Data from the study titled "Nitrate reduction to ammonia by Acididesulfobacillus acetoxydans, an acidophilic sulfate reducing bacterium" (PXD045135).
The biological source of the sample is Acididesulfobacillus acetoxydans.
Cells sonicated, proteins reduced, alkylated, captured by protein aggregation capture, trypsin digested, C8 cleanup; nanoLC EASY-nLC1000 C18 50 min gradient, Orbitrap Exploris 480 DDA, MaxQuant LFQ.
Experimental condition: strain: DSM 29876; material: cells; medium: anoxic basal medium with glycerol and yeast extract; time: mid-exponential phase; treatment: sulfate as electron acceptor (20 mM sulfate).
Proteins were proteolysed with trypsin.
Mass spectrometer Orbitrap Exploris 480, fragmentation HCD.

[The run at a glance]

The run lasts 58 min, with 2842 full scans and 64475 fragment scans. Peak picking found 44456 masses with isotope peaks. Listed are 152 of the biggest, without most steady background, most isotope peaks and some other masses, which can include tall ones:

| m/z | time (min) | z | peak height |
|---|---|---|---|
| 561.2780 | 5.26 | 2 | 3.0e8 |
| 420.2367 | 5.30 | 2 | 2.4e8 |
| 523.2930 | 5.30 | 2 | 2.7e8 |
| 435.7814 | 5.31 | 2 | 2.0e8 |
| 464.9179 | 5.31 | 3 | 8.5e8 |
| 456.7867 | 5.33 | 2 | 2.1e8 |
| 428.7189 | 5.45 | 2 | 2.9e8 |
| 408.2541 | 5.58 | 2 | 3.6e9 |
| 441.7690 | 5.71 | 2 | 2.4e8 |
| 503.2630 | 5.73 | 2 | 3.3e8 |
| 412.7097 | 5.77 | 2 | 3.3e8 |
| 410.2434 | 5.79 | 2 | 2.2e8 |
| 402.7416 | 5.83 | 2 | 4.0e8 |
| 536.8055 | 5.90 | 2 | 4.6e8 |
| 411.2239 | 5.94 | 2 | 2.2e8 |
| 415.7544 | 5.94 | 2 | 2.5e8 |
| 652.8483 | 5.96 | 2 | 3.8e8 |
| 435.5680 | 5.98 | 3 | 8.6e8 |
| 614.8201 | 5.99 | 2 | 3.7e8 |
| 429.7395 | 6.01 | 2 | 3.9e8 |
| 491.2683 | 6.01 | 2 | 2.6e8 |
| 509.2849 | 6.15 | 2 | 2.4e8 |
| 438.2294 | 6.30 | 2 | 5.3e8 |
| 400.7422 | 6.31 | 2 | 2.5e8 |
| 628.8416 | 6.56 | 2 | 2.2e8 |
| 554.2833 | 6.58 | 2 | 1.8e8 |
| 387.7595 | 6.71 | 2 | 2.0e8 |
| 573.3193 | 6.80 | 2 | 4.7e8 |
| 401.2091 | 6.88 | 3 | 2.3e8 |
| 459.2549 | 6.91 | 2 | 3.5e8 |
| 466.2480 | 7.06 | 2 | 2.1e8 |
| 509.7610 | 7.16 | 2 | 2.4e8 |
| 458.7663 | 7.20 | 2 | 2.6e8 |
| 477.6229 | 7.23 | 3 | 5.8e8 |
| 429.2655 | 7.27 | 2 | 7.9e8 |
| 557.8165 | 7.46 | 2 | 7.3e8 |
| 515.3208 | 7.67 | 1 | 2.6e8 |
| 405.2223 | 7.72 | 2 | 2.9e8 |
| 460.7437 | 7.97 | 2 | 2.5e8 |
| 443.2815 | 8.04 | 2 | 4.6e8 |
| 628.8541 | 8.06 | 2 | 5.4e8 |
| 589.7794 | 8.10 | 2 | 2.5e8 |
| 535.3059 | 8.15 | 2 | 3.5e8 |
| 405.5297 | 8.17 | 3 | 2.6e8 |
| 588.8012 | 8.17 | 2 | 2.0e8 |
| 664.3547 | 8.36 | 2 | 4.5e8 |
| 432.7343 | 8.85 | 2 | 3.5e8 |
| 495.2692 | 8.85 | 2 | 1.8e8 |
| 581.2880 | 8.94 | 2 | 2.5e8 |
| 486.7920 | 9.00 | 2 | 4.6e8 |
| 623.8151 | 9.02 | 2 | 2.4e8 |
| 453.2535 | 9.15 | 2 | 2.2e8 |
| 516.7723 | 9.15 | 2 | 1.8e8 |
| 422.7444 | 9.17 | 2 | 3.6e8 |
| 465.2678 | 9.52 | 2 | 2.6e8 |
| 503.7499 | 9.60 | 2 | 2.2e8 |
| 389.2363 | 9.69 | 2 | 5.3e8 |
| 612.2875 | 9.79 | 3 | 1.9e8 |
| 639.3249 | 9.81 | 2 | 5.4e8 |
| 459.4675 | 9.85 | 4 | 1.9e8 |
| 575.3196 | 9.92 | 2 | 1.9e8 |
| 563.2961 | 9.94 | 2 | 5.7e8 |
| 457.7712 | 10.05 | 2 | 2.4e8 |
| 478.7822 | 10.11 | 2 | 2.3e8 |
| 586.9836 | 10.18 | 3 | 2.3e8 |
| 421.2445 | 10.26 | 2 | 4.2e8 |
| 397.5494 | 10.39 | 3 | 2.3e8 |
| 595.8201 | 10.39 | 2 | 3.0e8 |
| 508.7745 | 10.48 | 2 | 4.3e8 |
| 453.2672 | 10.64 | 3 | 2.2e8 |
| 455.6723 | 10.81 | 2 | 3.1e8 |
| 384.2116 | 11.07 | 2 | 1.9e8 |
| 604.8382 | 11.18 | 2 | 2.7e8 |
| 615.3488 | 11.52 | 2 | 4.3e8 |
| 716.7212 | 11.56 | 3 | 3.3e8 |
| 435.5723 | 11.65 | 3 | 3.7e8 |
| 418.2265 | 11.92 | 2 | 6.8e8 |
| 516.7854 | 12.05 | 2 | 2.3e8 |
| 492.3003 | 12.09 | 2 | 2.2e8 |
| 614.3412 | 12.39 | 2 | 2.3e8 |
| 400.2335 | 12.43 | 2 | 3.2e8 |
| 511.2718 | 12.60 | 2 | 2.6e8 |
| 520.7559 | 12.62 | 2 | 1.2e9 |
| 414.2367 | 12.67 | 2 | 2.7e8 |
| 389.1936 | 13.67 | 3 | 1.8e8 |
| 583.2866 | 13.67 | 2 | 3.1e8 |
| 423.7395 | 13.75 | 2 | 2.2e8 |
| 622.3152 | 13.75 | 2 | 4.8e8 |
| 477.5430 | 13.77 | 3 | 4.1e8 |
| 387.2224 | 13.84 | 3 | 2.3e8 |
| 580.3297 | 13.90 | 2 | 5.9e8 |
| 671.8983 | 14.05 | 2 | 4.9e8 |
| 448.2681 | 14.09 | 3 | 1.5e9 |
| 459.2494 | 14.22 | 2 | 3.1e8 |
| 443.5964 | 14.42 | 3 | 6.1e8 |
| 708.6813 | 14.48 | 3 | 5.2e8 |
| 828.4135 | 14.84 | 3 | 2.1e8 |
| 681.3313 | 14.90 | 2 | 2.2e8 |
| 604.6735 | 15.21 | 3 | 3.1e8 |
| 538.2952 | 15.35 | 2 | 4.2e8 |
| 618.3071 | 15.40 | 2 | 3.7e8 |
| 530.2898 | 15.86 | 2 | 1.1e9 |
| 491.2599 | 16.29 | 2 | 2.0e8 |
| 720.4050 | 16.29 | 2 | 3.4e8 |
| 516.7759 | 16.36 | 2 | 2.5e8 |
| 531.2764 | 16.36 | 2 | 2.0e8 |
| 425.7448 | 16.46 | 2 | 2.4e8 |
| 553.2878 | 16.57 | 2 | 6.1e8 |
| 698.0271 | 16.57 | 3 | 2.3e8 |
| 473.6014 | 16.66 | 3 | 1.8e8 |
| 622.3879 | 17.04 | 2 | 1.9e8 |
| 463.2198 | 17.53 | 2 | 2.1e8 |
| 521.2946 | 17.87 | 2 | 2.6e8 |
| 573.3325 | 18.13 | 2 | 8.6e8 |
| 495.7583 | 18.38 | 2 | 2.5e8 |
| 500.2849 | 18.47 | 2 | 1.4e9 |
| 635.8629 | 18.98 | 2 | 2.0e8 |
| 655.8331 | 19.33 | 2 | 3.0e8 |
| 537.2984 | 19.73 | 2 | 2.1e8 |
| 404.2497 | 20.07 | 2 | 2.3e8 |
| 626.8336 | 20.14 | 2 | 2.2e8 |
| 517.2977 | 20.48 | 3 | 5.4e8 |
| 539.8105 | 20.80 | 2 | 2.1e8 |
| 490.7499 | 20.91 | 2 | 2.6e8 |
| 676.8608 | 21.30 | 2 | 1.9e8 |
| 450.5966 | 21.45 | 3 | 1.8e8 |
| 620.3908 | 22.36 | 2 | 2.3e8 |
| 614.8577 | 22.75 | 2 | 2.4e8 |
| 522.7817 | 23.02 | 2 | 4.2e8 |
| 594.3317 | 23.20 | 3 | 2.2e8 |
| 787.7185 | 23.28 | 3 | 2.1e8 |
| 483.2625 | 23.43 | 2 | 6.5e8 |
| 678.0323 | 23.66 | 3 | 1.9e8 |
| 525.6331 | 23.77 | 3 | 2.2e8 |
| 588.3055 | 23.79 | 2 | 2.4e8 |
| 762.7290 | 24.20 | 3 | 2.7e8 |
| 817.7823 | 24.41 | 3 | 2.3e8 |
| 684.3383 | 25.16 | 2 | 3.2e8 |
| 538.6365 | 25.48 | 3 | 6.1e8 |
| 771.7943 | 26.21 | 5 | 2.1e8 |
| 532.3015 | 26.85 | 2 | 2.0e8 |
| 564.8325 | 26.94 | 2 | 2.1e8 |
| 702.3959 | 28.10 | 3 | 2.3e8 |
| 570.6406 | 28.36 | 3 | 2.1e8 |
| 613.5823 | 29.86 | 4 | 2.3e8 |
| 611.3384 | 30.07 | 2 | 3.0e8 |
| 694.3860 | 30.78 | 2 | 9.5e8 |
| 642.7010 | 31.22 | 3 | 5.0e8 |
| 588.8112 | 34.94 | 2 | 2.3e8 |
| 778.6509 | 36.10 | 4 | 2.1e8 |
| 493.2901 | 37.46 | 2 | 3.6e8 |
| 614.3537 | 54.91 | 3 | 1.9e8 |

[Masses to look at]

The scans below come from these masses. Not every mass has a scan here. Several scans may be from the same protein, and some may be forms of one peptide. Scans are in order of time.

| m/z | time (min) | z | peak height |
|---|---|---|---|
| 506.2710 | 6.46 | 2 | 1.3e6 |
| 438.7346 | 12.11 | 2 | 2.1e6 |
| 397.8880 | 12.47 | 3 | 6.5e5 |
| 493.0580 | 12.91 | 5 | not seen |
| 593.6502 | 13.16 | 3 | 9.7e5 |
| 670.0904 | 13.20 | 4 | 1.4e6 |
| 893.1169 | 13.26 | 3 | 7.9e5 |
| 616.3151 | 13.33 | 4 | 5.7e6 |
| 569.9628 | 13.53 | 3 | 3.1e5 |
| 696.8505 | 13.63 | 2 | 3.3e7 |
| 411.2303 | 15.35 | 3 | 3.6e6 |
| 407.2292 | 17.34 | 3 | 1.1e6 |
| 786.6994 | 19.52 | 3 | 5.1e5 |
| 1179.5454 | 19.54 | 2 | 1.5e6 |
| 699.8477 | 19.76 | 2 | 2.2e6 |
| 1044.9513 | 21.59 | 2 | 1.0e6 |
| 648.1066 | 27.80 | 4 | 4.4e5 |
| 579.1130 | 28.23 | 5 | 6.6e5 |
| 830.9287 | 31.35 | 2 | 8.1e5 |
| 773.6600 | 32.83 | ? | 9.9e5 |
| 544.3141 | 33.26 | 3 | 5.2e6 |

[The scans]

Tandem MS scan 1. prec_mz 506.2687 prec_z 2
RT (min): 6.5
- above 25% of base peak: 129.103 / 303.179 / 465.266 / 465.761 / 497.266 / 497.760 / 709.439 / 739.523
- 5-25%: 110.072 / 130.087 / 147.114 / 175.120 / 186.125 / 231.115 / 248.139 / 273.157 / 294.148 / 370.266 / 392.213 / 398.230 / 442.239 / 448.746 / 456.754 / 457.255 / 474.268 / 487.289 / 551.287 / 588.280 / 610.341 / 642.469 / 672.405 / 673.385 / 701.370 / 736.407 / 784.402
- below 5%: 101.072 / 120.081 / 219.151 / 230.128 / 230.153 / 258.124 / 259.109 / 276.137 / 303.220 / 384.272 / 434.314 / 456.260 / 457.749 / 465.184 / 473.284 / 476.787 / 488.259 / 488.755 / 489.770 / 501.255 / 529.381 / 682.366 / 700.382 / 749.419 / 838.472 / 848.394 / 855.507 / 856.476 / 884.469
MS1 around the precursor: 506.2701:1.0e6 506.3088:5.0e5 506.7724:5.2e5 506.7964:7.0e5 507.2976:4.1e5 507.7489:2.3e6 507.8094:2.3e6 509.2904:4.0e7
Fragment assignments:
147.114 y1
294.148 y2
551.287 y5
736.407 y7
442.239 y8^2+
276.137 b2
129.103 y1-H2O
130.087 y1-NH3
230.153 y2-CH4SO
487.289 y5-CH4SO
672.405 y7-CH4SO
258.124 b2-H2O
259.109 b2-NH3
501.255 b5-NH3
588.280 b6-NH3
700.382 b7-H2O
701.370 b7-NH3
848.394 b8-NH3
101.072 a1
248.139 a2
474.268 parent-CH4SO^2+
497.266 parent-H2O^2+
497.760 parent-NH3^2+
120.081 Imm-F
Ranking:
  QFGKGSIM(ox)K, 0.99
Source protein: Protein RecA (recA, A0A8S0WQA3)
Probably mixed in: SGKPILLKR, 2+, precursor 506.34. Ions: y1 175.120, b3 273.157, y4 529.381, y5 642.469, y6 739.523

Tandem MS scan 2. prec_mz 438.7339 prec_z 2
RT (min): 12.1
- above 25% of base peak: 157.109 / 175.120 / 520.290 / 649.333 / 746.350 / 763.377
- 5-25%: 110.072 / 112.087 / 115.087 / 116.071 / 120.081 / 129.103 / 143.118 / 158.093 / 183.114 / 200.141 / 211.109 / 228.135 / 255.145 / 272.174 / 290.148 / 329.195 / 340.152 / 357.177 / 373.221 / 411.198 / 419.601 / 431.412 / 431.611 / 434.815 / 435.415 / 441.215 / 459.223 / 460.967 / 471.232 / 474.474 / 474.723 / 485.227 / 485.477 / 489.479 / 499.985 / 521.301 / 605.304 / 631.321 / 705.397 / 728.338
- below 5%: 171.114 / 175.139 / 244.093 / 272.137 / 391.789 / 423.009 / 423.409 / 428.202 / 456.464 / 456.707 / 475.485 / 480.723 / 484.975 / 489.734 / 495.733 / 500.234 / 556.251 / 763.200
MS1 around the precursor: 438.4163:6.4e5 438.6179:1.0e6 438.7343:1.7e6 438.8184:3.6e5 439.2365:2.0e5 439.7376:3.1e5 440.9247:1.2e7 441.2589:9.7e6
Fragment assignments:
175.120 y1
272.174 y2
373.221 y3
520.290 y4
649.333 y5
763.377 y6
228.135 b2
357.177 b3
157.109 y1-H2O
158.093 y1-NH3
255.145 y2-NH3
631.321 y5-H2O
746.350 y6-NH3
211.109 b2-NH3
340.152 b3-NH3
200.141 a2
244.093 int(NE)
112.087 Imm-R-NH3
120.081 Imm-F
Ranking:
  INEFTPR, 0.99
Source protein: Formate C-acetyltransferase (DEACI_0759, A0A8S0W6S0)

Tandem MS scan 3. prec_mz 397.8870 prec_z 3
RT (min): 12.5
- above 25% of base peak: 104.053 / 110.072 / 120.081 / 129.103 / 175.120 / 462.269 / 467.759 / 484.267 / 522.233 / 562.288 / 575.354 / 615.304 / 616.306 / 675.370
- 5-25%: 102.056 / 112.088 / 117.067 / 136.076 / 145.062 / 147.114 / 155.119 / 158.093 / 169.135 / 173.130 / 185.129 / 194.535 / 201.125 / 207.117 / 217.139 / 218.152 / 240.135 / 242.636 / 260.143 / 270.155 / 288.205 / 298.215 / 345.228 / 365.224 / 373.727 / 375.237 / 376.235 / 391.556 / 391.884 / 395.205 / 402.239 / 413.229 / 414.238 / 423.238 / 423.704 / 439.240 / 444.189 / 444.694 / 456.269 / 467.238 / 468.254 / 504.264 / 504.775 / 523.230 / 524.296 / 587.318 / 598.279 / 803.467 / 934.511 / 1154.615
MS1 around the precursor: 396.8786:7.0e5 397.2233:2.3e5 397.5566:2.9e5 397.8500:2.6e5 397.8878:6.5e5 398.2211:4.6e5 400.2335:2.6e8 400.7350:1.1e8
Fragment assignments:
147.114 y1
218.152 y2
562.288 y6
675.370 y7
803.467 y8
402.239 y8^2+
934.511 y9
467.759 y9^2+
524.296 y10^2+
145.062 b2
129.103 y1-H2O
201.125 y2-NH3
240.135 b3-H2O
117.067 a2
391.884 parent-H2O^3+
102.056 Imm-E
104.053 Imm-M
Ranking:
  GSIMKLGEASAK, 0.99
Source protein: Protein RecA (recA, A0A8S0WQA3)

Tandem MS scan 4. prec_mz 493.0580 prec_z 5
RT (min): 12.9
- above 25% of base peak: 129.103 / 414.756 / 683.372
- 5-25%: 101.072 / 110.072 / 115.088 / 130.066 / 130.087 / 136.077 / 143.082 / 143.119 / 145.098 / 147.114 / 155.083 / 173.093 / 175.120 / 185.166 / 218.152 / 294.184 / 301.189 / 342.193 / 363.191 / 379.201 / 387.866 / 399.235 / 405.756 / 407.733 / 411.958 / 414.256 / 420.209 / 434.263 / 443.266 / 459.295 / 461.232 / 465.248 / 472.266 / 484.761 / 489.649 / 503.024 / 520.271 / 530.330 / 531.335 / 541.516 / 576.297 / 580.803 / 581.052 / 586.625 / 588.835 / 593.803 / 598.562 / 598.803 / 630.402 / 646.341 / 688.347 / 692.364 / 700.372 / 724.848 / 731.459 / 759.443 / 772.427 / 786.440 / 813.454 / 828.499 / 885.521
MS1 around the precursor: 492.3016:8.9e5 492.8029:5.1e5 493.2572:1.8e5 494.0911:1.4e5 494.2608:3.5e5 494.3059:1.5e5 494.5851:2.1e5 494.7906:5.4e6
Fragment assignments:
147.114 y1
301.189 y3
588.835 y12^2+
700.372 y20^3+
143.082 b2
129.103 y1-H2O
130.087 y1-NH3
115.088 a2
489.649 parent-NH3^5+
110.072 Imm-H
136.077 Imm-Y
Ranking:
  AAGYRPHTSWSAPHIKGNGATPGK, 0.60
Source protein: NarG-like domain protein (DEACI_2850, A0A8S0XYH1), if the peptide is right

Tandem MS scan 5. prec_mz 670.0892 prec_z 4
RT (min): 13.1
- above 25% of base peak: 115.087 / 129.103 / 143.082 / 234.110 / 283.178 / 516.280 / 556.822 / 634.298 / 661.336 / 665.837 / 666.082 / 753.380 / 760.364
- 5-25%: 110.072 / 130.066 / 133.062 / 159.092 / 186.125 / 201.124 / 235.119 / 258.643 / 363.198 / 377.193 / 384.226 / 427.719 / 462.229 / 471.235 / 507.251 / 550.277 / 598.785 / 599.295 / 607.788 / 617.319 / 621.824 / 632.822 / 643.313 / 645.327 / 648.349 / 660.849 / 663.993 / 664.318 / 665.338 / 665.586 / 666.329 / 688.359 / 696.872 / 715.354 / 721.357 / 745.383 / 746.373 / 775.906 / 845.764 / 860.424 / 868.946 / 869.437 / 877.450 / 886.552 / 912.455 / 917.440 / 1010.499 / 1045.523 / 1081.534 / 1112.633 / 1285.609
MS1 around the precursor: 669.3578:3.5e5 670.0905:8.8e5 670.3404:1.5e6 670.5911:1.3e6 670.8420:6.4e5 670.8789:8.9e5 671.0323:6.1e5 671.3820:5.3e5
Fragment assignments:
133.062 y1
234.110 y2
516.280 y5
258.643 y5^2+
617.319 y6
688.359 y7
745.383 y8
860.424 y9
917.440 y10
1045.523 y11
648.349 y13^2+
696.872 y14^2+
775.906 y16^2+
868.946 y17^2+
912.455 y18^2+
845.764 y24^3+
869.437 y25^3+
143.082 b2
753.380 b7
377.193 b7^2+
427.719 b8^2+
471.235 b9^2+
607.788 b11^2+
1285.609 b12
643.313 b12^2+
760.364 b14^2+
507.251 b14^3+
663.993 b19^3+
1081.534 b21^2+
721.357 b21^3+
599.295 b6-NH3
462.229 b9-H2O^2+
598.785 b11-H2O^2+
634.298 b12-H2O^2+
115.087 a2
665.586 parent-H2O^4+
665.837 parent-NH3^4+
186.125 int(KG)
235.119 int(PH)
283.178 int(PGK)
384.226 int(TPGK)
110.072 Imm-H
159.092 Imm-W
666.082 parent-NH3^4+ iso1
666.329 parent-NH3^4+ iso2
Ranking:
  AAGYRPHTSWSAPHIKGN(deam)GATPGKTN, 0.90
Source protein: NarG-like domain protein (DEACI_2850, A0A8S0XYH1)

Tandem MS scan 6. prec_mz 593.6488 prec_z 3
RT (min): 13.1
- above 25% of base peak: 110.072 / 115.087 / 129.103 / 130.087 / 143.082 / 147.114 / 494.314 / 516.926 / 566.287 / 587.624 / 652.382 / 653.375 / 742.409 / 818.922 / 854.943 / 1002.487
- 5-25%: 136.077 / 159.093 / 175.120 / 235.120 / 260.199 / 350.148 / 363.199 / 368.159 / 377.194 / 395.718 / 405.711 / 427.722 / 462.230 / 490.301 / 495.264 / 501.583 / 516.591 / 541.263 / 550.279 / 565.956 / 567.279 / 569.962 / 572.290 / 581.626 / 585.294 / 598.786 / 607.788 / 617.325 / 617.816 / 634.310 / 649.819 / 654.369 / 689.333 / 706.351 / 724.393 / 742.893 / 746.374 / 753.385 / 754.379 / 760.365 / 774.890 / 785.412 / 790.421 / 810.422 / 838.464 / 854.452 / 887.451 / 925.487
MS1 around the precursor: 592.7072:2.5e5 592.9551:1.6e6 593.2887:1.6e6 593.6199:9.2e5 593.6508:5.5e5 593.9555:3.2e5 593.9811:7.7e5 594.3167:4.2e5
Against scan 5, this peptide measures about 898.40 Da lighter. The peaks in common include that scan's b2, b7, b7^2+, b8^2+, b11^2+ and b14^2+. Moved by the same mass, divided by the ion's charge: scan 5's y25^3+ to 569.962 (y15^3+ here).
Fragment assignments:
147.114 y1
260.199 y2
494.314 y4
652.382 y6
838.464 y7
925.487 y8
790.421 y13^2+
818.922 y14^2+
854.452 y15^2+
569.962 y15^3+
143.082 b2
753.385 b7
377.194 b7^2+
427.722 b8^2+
607.788 b11^2+
760.365 b14^2+
129.103 y1-H2O
130.087 y1-NH3
810.422 y14-NH3^2+
462.230 b9-H2O^2+
598.786 b11-H2O^2+
634.310 b12-H2O^2+
115.087 a2
235.120 int(PH)
110.072 Imm-H
136.077 Imm-Y
159.093 Imm-W
Ranking:
  AAGYRPHTSWSAPHIK, 0.90
Source protein: NarG-like domain protein (DEACI_2850, A0A8S0XYH1)

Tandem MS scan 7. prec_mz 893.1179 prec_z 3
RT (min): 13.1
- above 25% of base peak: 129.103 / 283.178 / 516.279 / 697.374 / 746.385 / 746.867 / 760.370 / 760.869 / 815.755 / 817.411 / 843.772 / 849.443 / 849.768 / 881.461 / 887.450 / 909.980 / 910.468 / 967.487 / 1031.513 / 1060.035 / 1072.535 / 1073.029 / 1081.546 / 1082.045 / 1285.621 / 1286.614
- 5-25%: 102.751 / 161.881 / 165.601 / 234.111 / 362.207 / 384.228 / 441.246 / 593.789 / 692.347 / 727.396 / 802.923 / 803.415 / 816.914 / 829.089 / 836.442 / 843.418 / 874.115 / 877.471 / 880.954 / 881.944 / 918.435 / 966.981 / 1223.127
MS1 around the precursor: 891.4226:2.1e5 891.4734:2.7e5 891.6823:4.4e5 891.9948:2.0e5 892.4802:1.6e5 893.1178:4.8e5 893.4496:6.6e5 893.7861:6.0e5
Same neutral mass as scan 5, at another charge and at about the same time. Recurring here: that scan's b12, b14^2+, b21^2+, y2 and y5.
Fragment assignments:
234.111 y2
362.207 y3
516.279 y5
1031.513 y20^2+
1285.621 b12
760.370 b14^2+
816.914 b15^2+
880.954 b16^2+
966.981 b18^2+
1081.546 b21^2+
1072.535 b21-H2O^2+
1073.029 b21-NH3^2+
887.450 parent-NH3^3+
283.178 int(PGK)
384.228 int(TPGK)
760.869 b14^2+ iso1
817.411 b15^2+ iso1
1286.614 b12 iso1
Ranking:
  AAGYRPHTSWSAPHIKGN(deam)GATPGKTN, 0.80
Source protein: NarG-like domain protein (DEACI_2850, A0A8S0XYH1), if the peptide is right

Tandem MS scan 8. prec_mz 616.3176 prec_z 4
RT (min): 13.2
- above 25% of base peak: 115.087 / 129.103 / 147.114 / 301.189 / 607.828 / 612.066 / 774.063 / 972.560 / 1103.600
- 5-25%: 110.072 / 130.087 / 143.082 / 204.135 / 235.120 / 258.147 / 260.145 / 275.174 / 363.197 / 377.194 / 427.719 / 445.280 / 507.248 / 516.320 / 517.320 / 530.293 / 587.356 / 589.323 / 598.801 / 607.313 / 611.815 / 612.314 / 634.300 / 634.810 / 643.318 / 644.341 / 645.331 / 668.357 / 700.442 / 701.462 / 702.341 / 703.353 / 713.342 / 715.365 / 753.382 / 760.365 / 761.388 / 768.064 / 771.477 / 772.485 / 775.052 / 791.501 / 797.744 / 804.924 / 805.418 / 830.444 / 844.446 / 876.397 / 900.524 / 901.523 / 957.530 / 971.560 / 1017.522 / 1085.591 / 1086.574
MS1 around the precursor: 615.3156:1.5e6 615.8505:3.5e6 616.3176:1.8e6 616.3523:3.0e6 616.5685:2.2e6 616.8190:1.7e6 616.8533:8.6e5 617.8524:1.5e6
Compared with scan 5, this peptide measures about 215.09 Da lighter. Shared peaks include that scan's b2, b7, b7^2+, b8^2+, b12^2+, b14^2+ and b14^3+. Shifted by that mass: scan 5's y5 to 301.189 (y3 here), y8 to 530.293 (y6 here), y9 to 645.331 (y7 here), y10 to 702.341 (y8 here), y11 to 830.444 (y9 here).
Fragment assignments:
147.114 y1
204.135 y2
301.189 y3
530.293 y6
645.331 y7
702.341 y8
830.444 y9
589.323 y12^2+
668.357 y14^2+
761.388 y15^2+
804.924 y16^2+
774.063 y22^3+
797.744 y23^3+
143.082 b2
753.382 b7
377.194 b7^2+
427.719 b8^2+
643.318 b12^2+
760.365 b14^2+
507.248 b14^3+
129.103 y1-H2O
130.087 y1-NH3
634.300 b12-H2O^2+
115.087 a2
611.815 parent-H2O^4+
612.066 parent-NH3^4+
235.120 int(PH)
110.072 Imm-H
612.314 parent-NH3^4+ iso1
805.418 y16^2+ iso1
Ranking:
  AAGYRPHTSWSAPHIKGN(deam)GATPGK, 0.95
Source protein: NarG-like domain protein (DEACI_2850, A0A8S0XYH1)

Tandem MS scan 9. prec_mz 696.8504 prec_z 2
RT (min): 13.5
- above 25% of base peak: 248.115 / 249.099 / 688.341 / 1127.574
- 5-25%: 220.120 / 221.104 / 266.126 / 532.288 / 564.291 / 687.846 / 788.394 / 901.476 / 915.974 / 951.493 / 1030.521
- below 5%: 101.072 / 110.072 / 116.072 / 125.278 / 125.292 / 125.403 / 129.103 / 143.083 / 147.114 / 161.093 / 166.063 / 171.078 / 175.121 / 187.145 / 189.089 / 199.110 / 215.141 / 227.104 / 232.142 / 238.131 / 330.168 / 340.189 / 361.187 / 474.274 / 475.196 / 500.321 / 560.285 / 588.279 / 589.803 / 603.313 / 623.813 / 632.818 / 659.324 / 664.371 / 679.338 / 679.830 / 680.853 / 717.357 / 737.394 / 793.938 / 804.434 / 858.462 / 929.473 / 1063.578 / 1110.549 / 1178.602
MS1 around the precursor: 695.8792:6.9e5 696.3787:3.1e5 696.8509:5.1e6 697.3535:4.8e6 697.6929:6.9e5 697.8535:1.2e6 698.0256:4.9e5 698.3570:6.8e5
Fragment assignments:
175.121 y1
232.142 y2
361.187 y3
474.274 y4
603.313 y5
717.357 y6
788.394 y7
901.476 y8
1030.521 y9
1127.574 y10
564.291 y10^2+
632.818 y11^2+
266.126 b2
1110.549 y10-NH3
623.813 y11-H2O^2+
248.115 b2-H2O
249.099 b2-NH3
475.196 b4-NH3
588.279 b5-NH3
659.324 b6-NH3
101.072 a1
238.131 a2
687.846 parent-H2O^2+
688.341 parent-NH3^2+
199.110 int(PE-CO)
227.104 int(PE)
340.189 int(PEI)
110.072 Imm-H
Ranking:
  QHPEIANEIEGR, 0.99
Source protein: Protein RecA (recA, A0A8S0WQA3)

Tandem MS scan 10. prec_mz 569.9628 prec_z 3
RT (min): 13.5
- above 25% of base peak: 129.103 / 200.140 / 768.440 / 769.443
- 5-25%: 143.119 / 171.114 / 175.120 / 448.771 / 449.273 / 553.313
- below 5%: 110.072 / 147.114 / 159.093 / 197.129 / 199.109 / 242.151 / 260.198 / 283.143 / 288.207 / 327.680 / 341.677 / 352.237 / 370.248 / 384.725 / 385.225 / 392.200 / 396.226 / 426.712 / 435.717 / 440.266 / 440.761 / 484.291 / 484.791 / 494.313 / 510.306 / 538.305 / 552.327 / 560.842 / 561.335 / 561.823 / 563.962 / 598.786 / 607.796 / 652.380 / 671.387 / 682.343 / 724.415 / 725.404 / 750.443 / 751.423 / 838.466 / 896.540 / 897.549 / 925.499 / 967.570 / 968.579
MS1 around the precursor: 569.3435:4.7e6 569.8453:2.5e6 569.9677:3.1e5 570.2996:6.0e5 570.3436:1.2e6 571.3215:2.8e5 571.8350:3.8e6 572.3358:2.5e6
Relative to scan 6, the neutral mass is about 71.06 Da lighter. Recurring here: scan 6's y1, y2, y4, y6, y7 and y8. Moved by the same mass, divided by the ion's charge: that scan's b7 to 682.343 (b6 here), b8^2+ to 392.200 (b7^2+ here).
Fragment assignments:
147.114 y1
260.198 y2
494.313 y4
652.380 y6
838.466 y7
925.499 y8
682.343 b6
341.677 b6^2+
392.200 b7^2+
435.717 b8^2+
607.796 b11^2+
129.103 y1-H2O
426.712 b8-H2O^2+
598.786 b11-H2O^2+
563.962 parent-H2O^3+
110.072 Imm-H
159.093 Imm-W
Ranking:
  AGYRPHTSWSAPHIK, 0.90
Source protein: NarG-like domain protein (DEACI_2850, A0A8S0XYH1)

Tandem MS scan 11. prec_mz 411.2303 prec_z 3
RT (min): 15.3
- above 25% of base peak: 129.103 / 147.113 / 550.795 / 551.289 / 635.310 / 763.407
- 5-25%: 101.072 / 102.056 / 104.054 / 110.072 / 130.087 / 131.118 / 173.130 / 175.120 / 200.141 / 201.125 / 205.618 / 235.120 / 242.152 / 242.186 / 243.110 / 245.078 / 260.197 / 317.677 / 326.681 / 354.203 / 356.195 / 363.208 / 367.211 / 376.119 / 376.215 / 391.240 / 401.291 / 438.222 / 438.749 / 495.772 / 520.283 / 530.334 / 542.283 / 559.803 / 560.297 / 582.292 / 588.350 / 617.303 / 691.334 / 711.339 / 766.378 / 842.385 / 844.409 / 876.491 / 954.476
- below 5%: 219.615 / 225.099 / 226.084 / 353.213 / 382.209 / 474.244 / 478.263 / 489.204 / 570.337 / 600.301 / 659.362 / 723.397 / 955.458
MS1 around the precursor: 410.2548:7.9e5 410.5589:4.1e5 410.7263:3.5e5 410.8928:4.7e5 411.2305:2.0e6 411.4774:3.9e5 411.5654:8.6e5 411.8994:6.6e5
Fragment assignments:
147.113 y1
260.197 y2
391.240 y3
520.283 y4
635.310 y5
763.407 y6
382.209 y6^2+
876.491 y7
438.749 y7^2+
495.772 y8^2+
559.803 y9^2+
242.152 b2
356.195 b3
129.103 y1-H2O
130.087 y1-NH3
242.186 y2-H2O
617.303 y5-H2O
550.795 y9-H2O^2+
551.289 y9-NH3^2+
954.476 b8-H2O
955.458 b8-NH3
243.110 int(QN)
245.078 int(DE)
376.119 int(DEM)
489.204 int(DEML)
101.072 Imm-Q
102.056 Imm-E
104.054 Imm-M
Ranking:
  IQNLKDEMLK, 0.99
Source protein: Formate C-acetyltransferase (DEACI_0759, A0A8S0W6S0)

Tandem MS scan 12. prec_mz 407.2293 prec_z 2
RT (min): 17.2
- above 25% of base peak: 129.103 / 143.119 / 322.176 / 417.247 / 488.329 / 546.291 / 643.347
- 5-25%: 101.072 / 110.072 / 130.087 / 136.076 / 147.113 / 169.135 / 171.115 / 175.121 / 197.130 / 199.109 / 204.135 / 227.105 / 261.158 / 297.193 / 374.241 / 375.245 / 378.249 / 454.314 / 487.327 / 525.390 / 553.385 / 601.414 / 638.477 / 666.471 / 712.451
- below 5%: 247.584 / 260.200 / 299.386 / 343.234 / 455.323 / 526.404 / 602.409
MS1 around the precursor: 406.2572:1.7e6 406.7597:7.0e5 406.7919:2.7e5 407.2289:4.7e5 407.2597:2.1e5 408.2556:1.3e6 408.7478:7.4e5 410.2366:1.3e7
Fragment assignments:
147.113 y1
204.135 y2
261.158 y3
374.241 y4
546.291 y6
643.347 y7
322.176 y7^2+
129.103 y1-H2O
130.087 y1-NH3
143.119 a1
171.115 int(GL)
Ranking:
  K(ac)PDGLGGK, 0.60
  (ac)-KPDGLGGK, 0.35
Source protein: DUF5666 domain-containing protein (DEACI_2796, A0A8S0X215)

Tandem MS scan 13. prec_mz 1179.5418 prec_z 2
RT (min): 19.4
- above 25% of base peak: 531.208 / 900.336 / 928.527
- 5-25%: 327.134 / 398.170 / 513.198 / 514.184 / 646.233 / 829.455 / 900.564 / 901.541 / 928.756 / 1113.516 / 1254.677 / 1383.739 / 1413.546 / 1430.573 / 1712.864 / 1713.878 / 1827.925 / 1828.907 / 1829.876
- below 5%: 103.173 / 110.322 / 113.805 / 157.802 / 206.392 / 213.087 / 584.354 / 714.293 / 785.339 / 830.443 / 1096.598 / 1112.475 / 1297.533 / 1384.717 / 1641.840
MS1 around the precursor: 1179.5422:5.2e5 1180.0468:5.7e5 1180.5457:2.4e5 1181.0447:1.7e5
Fragment assignments:
531.208 y5
646.233 y6
1430.573 y14
584.354 b5
829.455 b8
928.527 b9
1096.598 b11
1254.677 b13
1383.739 b14
1641.840 b16
1712.864 b17
513.198 y5-H2O
514.184 y5-NH3
1413.546 y14-NH3
213.087 int(DP)
327.134 int(PDN)
398.170 int(PDNA)
1713.878 b17 iso1
Ranking:
  IRSNISSAVPASAEEEADPDNAD, 0.90
Source protein: Protein RecA (recA, A0A8S0WQA3)

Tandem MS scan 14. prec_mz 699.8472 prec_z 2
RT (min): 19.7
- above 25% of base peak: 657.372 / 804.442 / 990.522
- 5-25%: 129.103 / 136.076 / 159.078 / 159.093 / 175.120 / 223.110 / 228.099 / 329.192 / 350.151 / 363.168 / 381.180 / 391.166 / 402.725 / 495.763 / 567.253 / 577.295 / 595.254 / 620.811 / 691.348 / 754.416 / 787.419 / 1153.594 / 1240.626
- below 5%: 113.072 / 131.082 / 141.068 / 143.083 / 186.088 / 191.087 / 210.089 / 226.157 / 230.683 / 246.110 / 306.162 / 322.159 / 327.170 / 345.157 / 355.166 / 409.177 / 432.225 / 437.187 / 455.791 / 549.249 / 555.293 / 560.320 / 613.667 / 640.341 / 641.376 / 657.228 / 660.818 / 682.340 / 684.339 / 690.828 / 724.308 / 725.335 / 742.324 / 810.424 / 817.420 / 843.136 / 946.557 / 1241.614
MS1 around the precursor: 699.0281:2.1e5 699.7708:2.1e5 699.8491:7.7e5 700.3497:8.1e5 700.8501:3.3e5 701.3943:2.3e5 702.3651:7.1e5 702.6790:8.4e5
Fragment assignments:
175.120 y1
432.225 y3
560.320 y4
657.372 y5
329.192 y5^2+
804.442 y6
402.725 y6^2+
990.522 y7
495.763 y7^2+
1153.594 y8
577.295 y8^2+
1240.626 y9
620.811 y9^2+
159.078 b2
246.110 b3
409.177 b4
595.254 b5
742.324 b6
640.341 y5-NH3
787.419 y6-NH3
141.068 b2-H2O
228.099 b3-H2O
391.166 b4-H2O
724.308 b6-H2O
131.082 a2
381.180 a4
226.157 int(PK)
322.159 int(YW-CO)
350.151 int(YW)
437.187 int(SYW)
136.076 Imm-Y
159.093 Imm-W
Ranking:
  GTSYWFPKQER, 0.99
Source protein: L-galactonate transporter (DEACI_1538, A0A8S0Y2J1)

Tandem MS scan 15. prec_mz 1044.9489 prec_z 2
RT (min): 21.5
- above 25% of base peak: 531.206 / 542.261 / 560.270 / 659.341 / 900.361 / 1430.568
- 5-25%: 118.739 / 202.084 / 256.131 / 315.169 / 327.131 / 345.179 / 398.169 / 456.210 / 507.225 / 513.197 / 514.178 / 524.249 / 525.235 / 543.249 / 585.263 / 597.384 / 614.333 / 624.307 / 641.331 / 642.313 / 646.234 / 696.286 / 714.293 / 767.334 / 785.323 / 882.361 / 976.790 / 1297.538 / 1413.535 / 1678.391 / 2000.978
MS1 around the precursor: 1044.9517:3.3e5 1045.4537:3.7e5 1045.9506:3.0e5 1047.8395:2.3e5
Against scan 13, this peptide measures about 269.19 Da lighter. Shared peaks include scan 13's y5, y6 and y14. Moved by the same mass: that scan's b5 to 315.169 (b3 here), b8 to 560.270 (b6 here), b9 to 659.341 (b7 here).
Fragment assignments:
531.206 y5
646.234 y6
1430.568 y14
202.084 b2
315.169 b3
560.270 b6
659.341 b7
513.197 y5-H2O
514.178 y5-NH3
1413.535 y14-NH3
542.261 b6-H2O
543.249 b6-NH3
641.331 b7-H2O
642.313 b7-NH3
256.131 int(PAS)
327.131 int(PDN)
345.179 int(SSAV)
398.169 int(PDNA)
456.210 int(PASAE)
Ranking:
  SNISSAVPASAEEEADPDNAD, 0.90
Source protein: Protein RecA (recA, A0A8S0WQA3)

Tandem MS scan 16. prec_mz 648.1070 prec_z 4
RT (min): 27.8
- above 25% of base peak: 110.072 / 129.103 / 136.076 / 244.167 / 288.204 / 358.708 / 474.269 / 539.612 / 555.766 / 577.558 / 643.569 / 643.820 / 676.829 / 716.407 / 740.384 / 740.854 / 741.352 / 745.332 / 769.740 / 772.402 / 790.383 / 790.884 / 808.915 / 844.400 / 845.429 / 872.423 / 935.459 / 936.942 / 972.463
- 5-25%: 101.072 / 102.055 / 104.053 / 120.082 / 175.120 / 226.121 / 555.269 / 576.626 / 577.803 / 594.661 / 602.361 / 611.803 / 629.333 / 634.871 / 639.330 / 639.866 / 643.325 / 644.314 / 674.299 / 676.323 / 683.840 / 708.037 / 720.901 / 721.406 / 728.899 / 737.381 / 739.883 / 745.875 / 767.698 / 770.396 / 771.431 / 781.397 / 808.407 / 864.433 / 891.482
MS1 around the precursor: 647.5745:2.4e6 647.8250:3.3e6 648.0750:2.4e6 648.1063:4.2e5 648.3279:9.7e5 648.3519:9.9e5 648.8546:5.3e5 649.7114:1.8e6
Fragment assignments:
244.167 y2
720.901 y13^2+
771.431 y14^2+
772.402 b7
935.459 b8
129.103 y1-H2O
110.072 Imm-H
120.082 Imm-F
136.076 Imm-Y
721.406 y13^2+ iso1
Ranking:
  SVSRLDNYLTSNGSLLNVKFHPK, 0.60
Source protein: Formate C-acetyltransferase (DEACI_0759, A0A8S0W6S0), if the peptide is right
Probably mixed in: RAGEMEAVQHLEEVYENKGEIR, 4+, precursor 647.57. Ions: y1 175.120, y2 288.204, y4 474.269, y5 602.361, b6 674.299, y6 716.407, b7 745.332, b8 844.400, b9 972.463

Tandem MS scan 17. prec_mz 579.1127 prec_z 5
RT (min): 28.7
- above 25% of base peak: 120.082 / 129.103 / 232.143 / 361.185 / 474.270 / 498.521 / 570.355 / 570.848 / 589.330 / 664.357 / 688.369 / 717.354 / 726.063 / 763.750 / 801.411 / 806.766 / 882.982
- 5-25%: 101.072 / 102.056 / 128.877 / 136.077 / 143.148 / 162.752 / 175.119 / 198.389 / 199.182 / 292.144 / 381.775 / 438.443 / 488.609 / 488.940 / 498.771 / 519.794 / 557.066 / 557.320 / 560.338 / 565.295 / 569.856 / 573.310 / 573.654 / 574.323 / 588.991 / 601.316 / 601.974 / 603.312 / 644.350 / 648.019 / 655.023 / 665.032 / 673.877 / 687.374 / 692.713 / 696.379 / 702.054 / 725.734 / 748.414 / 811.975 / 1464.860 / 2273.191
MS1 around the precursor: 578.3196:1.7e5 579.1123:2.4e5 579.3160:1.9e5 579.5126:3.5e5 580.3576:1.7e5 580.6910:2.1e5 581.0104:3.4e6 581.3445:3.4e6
Against scan 9, this peptide measures about 1498.84 Da heavier. Shared peaks include that scan's y1, y2, y3, y4, y5 and y6.
Fragment assignments:
175.119 y1
232.143 y2
361.185 y3
474.270 y4
603.312 y5
717.354 y6
882.982 b15^2+
588.991 b15^3+
664.357 b17^3+
702.054 b18^3+
725.734 b19^3+
763.750 b20^3+
806.766 b21^3+
101.072 Imm-Q
102.056 Imm-E
120.082 Imm-F
726.063 b19^3+ iso1
Ranking:
  LGQGKENVKEFLRQHPEIANEIEGR, 0.90
Source protein: Protein RecA (recA, A0A8S0WQA3)

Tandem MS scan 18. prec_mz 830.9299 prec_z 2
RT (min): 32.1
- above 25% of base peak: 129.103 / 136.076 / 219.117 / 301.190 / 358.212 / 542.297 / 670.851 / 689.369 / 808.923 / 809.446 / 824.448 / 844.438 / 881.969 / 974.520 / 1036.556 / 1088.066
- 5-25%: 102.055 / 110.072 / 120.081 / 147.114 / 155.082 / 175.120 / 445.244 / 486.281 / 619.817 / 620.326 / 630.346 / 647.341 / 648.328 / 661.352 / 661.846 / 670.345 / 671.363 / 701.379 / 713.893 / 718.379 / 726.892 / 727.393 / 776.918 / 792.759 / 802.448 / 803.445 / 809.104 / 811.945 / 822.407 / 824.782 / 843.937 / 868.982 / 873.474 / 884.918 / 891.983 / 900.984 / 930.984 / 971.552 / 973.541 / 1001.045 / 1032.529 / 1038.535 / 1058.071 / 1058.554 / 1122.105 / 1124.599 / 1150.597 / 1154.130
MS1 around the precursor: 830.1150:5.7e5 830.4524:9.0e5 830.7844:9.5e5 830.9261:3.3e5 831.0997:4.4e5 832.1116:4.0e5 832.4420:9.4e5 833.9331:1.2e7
Fragment assignments: no ion series assigned
Ranking: not identified

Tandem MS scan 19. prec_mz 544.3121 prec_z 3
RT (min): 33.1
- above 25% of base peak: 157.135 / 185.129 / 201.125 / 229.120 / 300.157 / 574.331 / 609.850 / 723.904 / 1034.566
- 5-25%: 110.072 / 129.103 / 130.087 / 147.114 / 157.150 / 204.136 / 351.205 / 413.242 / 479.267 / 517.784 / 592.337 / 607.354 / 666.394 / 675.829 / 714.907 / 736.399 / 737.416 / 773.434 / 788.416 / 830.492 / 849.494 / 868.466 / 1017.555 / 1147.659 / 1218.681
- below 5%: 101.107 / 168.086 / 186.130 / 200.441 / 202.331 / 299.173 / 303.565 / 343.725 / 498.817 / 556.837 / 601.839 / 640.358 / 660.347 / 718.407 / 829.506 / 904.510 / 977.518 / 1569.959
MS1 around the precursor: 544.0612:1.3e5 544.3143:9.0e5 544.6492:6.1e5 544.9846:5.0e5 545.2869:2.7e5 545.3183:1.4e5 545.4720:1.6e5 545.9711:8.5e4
Fragment assignments:
147.114 y1
204.136 y2
351.205 y3
479.267 y4
607.354 y5
736.399 y6
849.494 y7
1034.566 y9
517.784 y9^2+
1147.659 y10
574.331 y10^2+
1218.681 y11
609.850 y11^2+
666.394 y12^2+
723.904 y13^2+
185.129 b2
300.157 b3
413.242 b4
129.103 y1-H2O
130.087 y1-NH3
718.407 y6-H2O
1017.555 y9-NH3
714.907 y13-H2O^2+
157.135 a2
201.125 int(LD-CO)
229.120 int(LD)
299.173 int(LGQ)
101.107 Imm-K
186.130 b2 iso1
Ranking:
  ALDIALGQIEKQFGK, 0.99
Source protein: Protein RecA (recA, A0A8S0WQA3)

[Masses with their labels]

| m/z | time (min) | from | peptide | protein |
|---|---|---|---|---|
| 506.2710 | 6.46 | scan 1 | QFGKGSIM(ox)K | recA |
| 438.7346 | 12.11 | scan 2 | INEFTPR | Formate C-acetyltransferase (A0A8S0W6S0) |
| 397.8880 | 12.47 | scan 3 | GSIMKLGEASAK | recA |
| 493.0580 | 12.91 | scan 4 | AAGYRPHTSWSAPHIKGNGATPGK (uncertain) | NarG-like domain protein (A0A8S0XYH1), if the peptide is right |
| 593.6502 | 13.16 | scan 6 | AAGYRPHTSWSAPHIK | NarG-like domain protein (A0A8S0XYH1) |
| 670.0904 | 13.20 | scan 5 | AAGYRPHTSWSAPHIKGN(deam)GATPGKTN | NarG-like domain protein (A0A8S0XYH1) |
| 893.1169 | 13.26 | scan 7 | AAGYRPHTSWSAPHIKGN(deam)GATPGKTN (uncertain) | NarG-like domain protein (A0A8S0XYH1), if the peptide is right |
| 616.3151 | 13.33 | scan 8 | AAGYRPHTSWSAPHIKGN(deam)GATPGK | NarG-like domain protein (A0A8S0XYH1) |
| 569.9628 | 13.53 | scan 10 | AGYRPHTSWSAPHIK | NarG-like domain protein (A0A8S0XYH1) |
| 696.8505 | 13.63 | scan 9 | QHPEIANEIEGR | recA |
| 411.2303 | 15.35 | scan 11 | IQNLKDEMLK | Formate C-acetyltransferase (A0A8S0W6S0) |
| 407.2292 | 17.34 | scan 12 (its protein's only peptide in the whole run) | K(ac)PDGLGGK (site uncertain) | DUF5666 domain-containing protein (A0A8S0X215) (rests on one peptide) |
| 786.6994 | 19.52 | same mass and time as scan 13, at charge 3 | IRSNISSAVPASAEEEADPDNAD | recA |
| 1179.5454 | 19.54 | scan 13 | IRSNISSAVPASAEEEADPDNAD | recA |
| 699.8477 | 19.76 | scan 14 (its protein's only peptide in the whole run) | GTSYWFPKQER | L-galactonate transporter (A0A8S0Y2J1) (rests on one peptide) |
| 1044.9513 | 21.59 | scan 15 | SNISSAVPASAEEEADPDNAD | recA |
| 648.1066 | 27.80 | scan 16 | SVSRLDNYLTSNGSLLNVKFHPK (uncertain) | Formate C-acetyltransferase (A0A8S0W6S0), if the peptide is right |
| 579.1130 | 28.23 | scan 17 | LGQGKENVKEFLRQHPEIANEIEGR | recA |
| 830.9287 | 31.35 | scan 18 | unassigned | - |
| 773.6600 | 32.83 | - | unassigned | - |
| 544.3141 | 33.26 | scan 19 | ALDIALGQIEKQFGK | recA |

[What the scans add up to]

- Scans 1, 3, 9, 13, 15, 17 and 19: 7 peptides of Protein RecA (recA, A0A8S0WQA3). These scans cover residues 9-35 and 299-346 of its 346 residues.
- Scans 2 and 11: 2 peptides of Formate C-acetyltransferase (DEACI_0759, A0A8S0W6S0). These scans cover residues 6-15 and 367-373 of its 765 residues. Scan 16 may belong here too.
- Scans 5, 6, 8 and 10: 4 peptides of NarG-like domain protein (DEACI_2850, A0A8S0XYH1). These scans cover residues 274-299 of its 299 residues. Scans 4 and 7 may belong here too.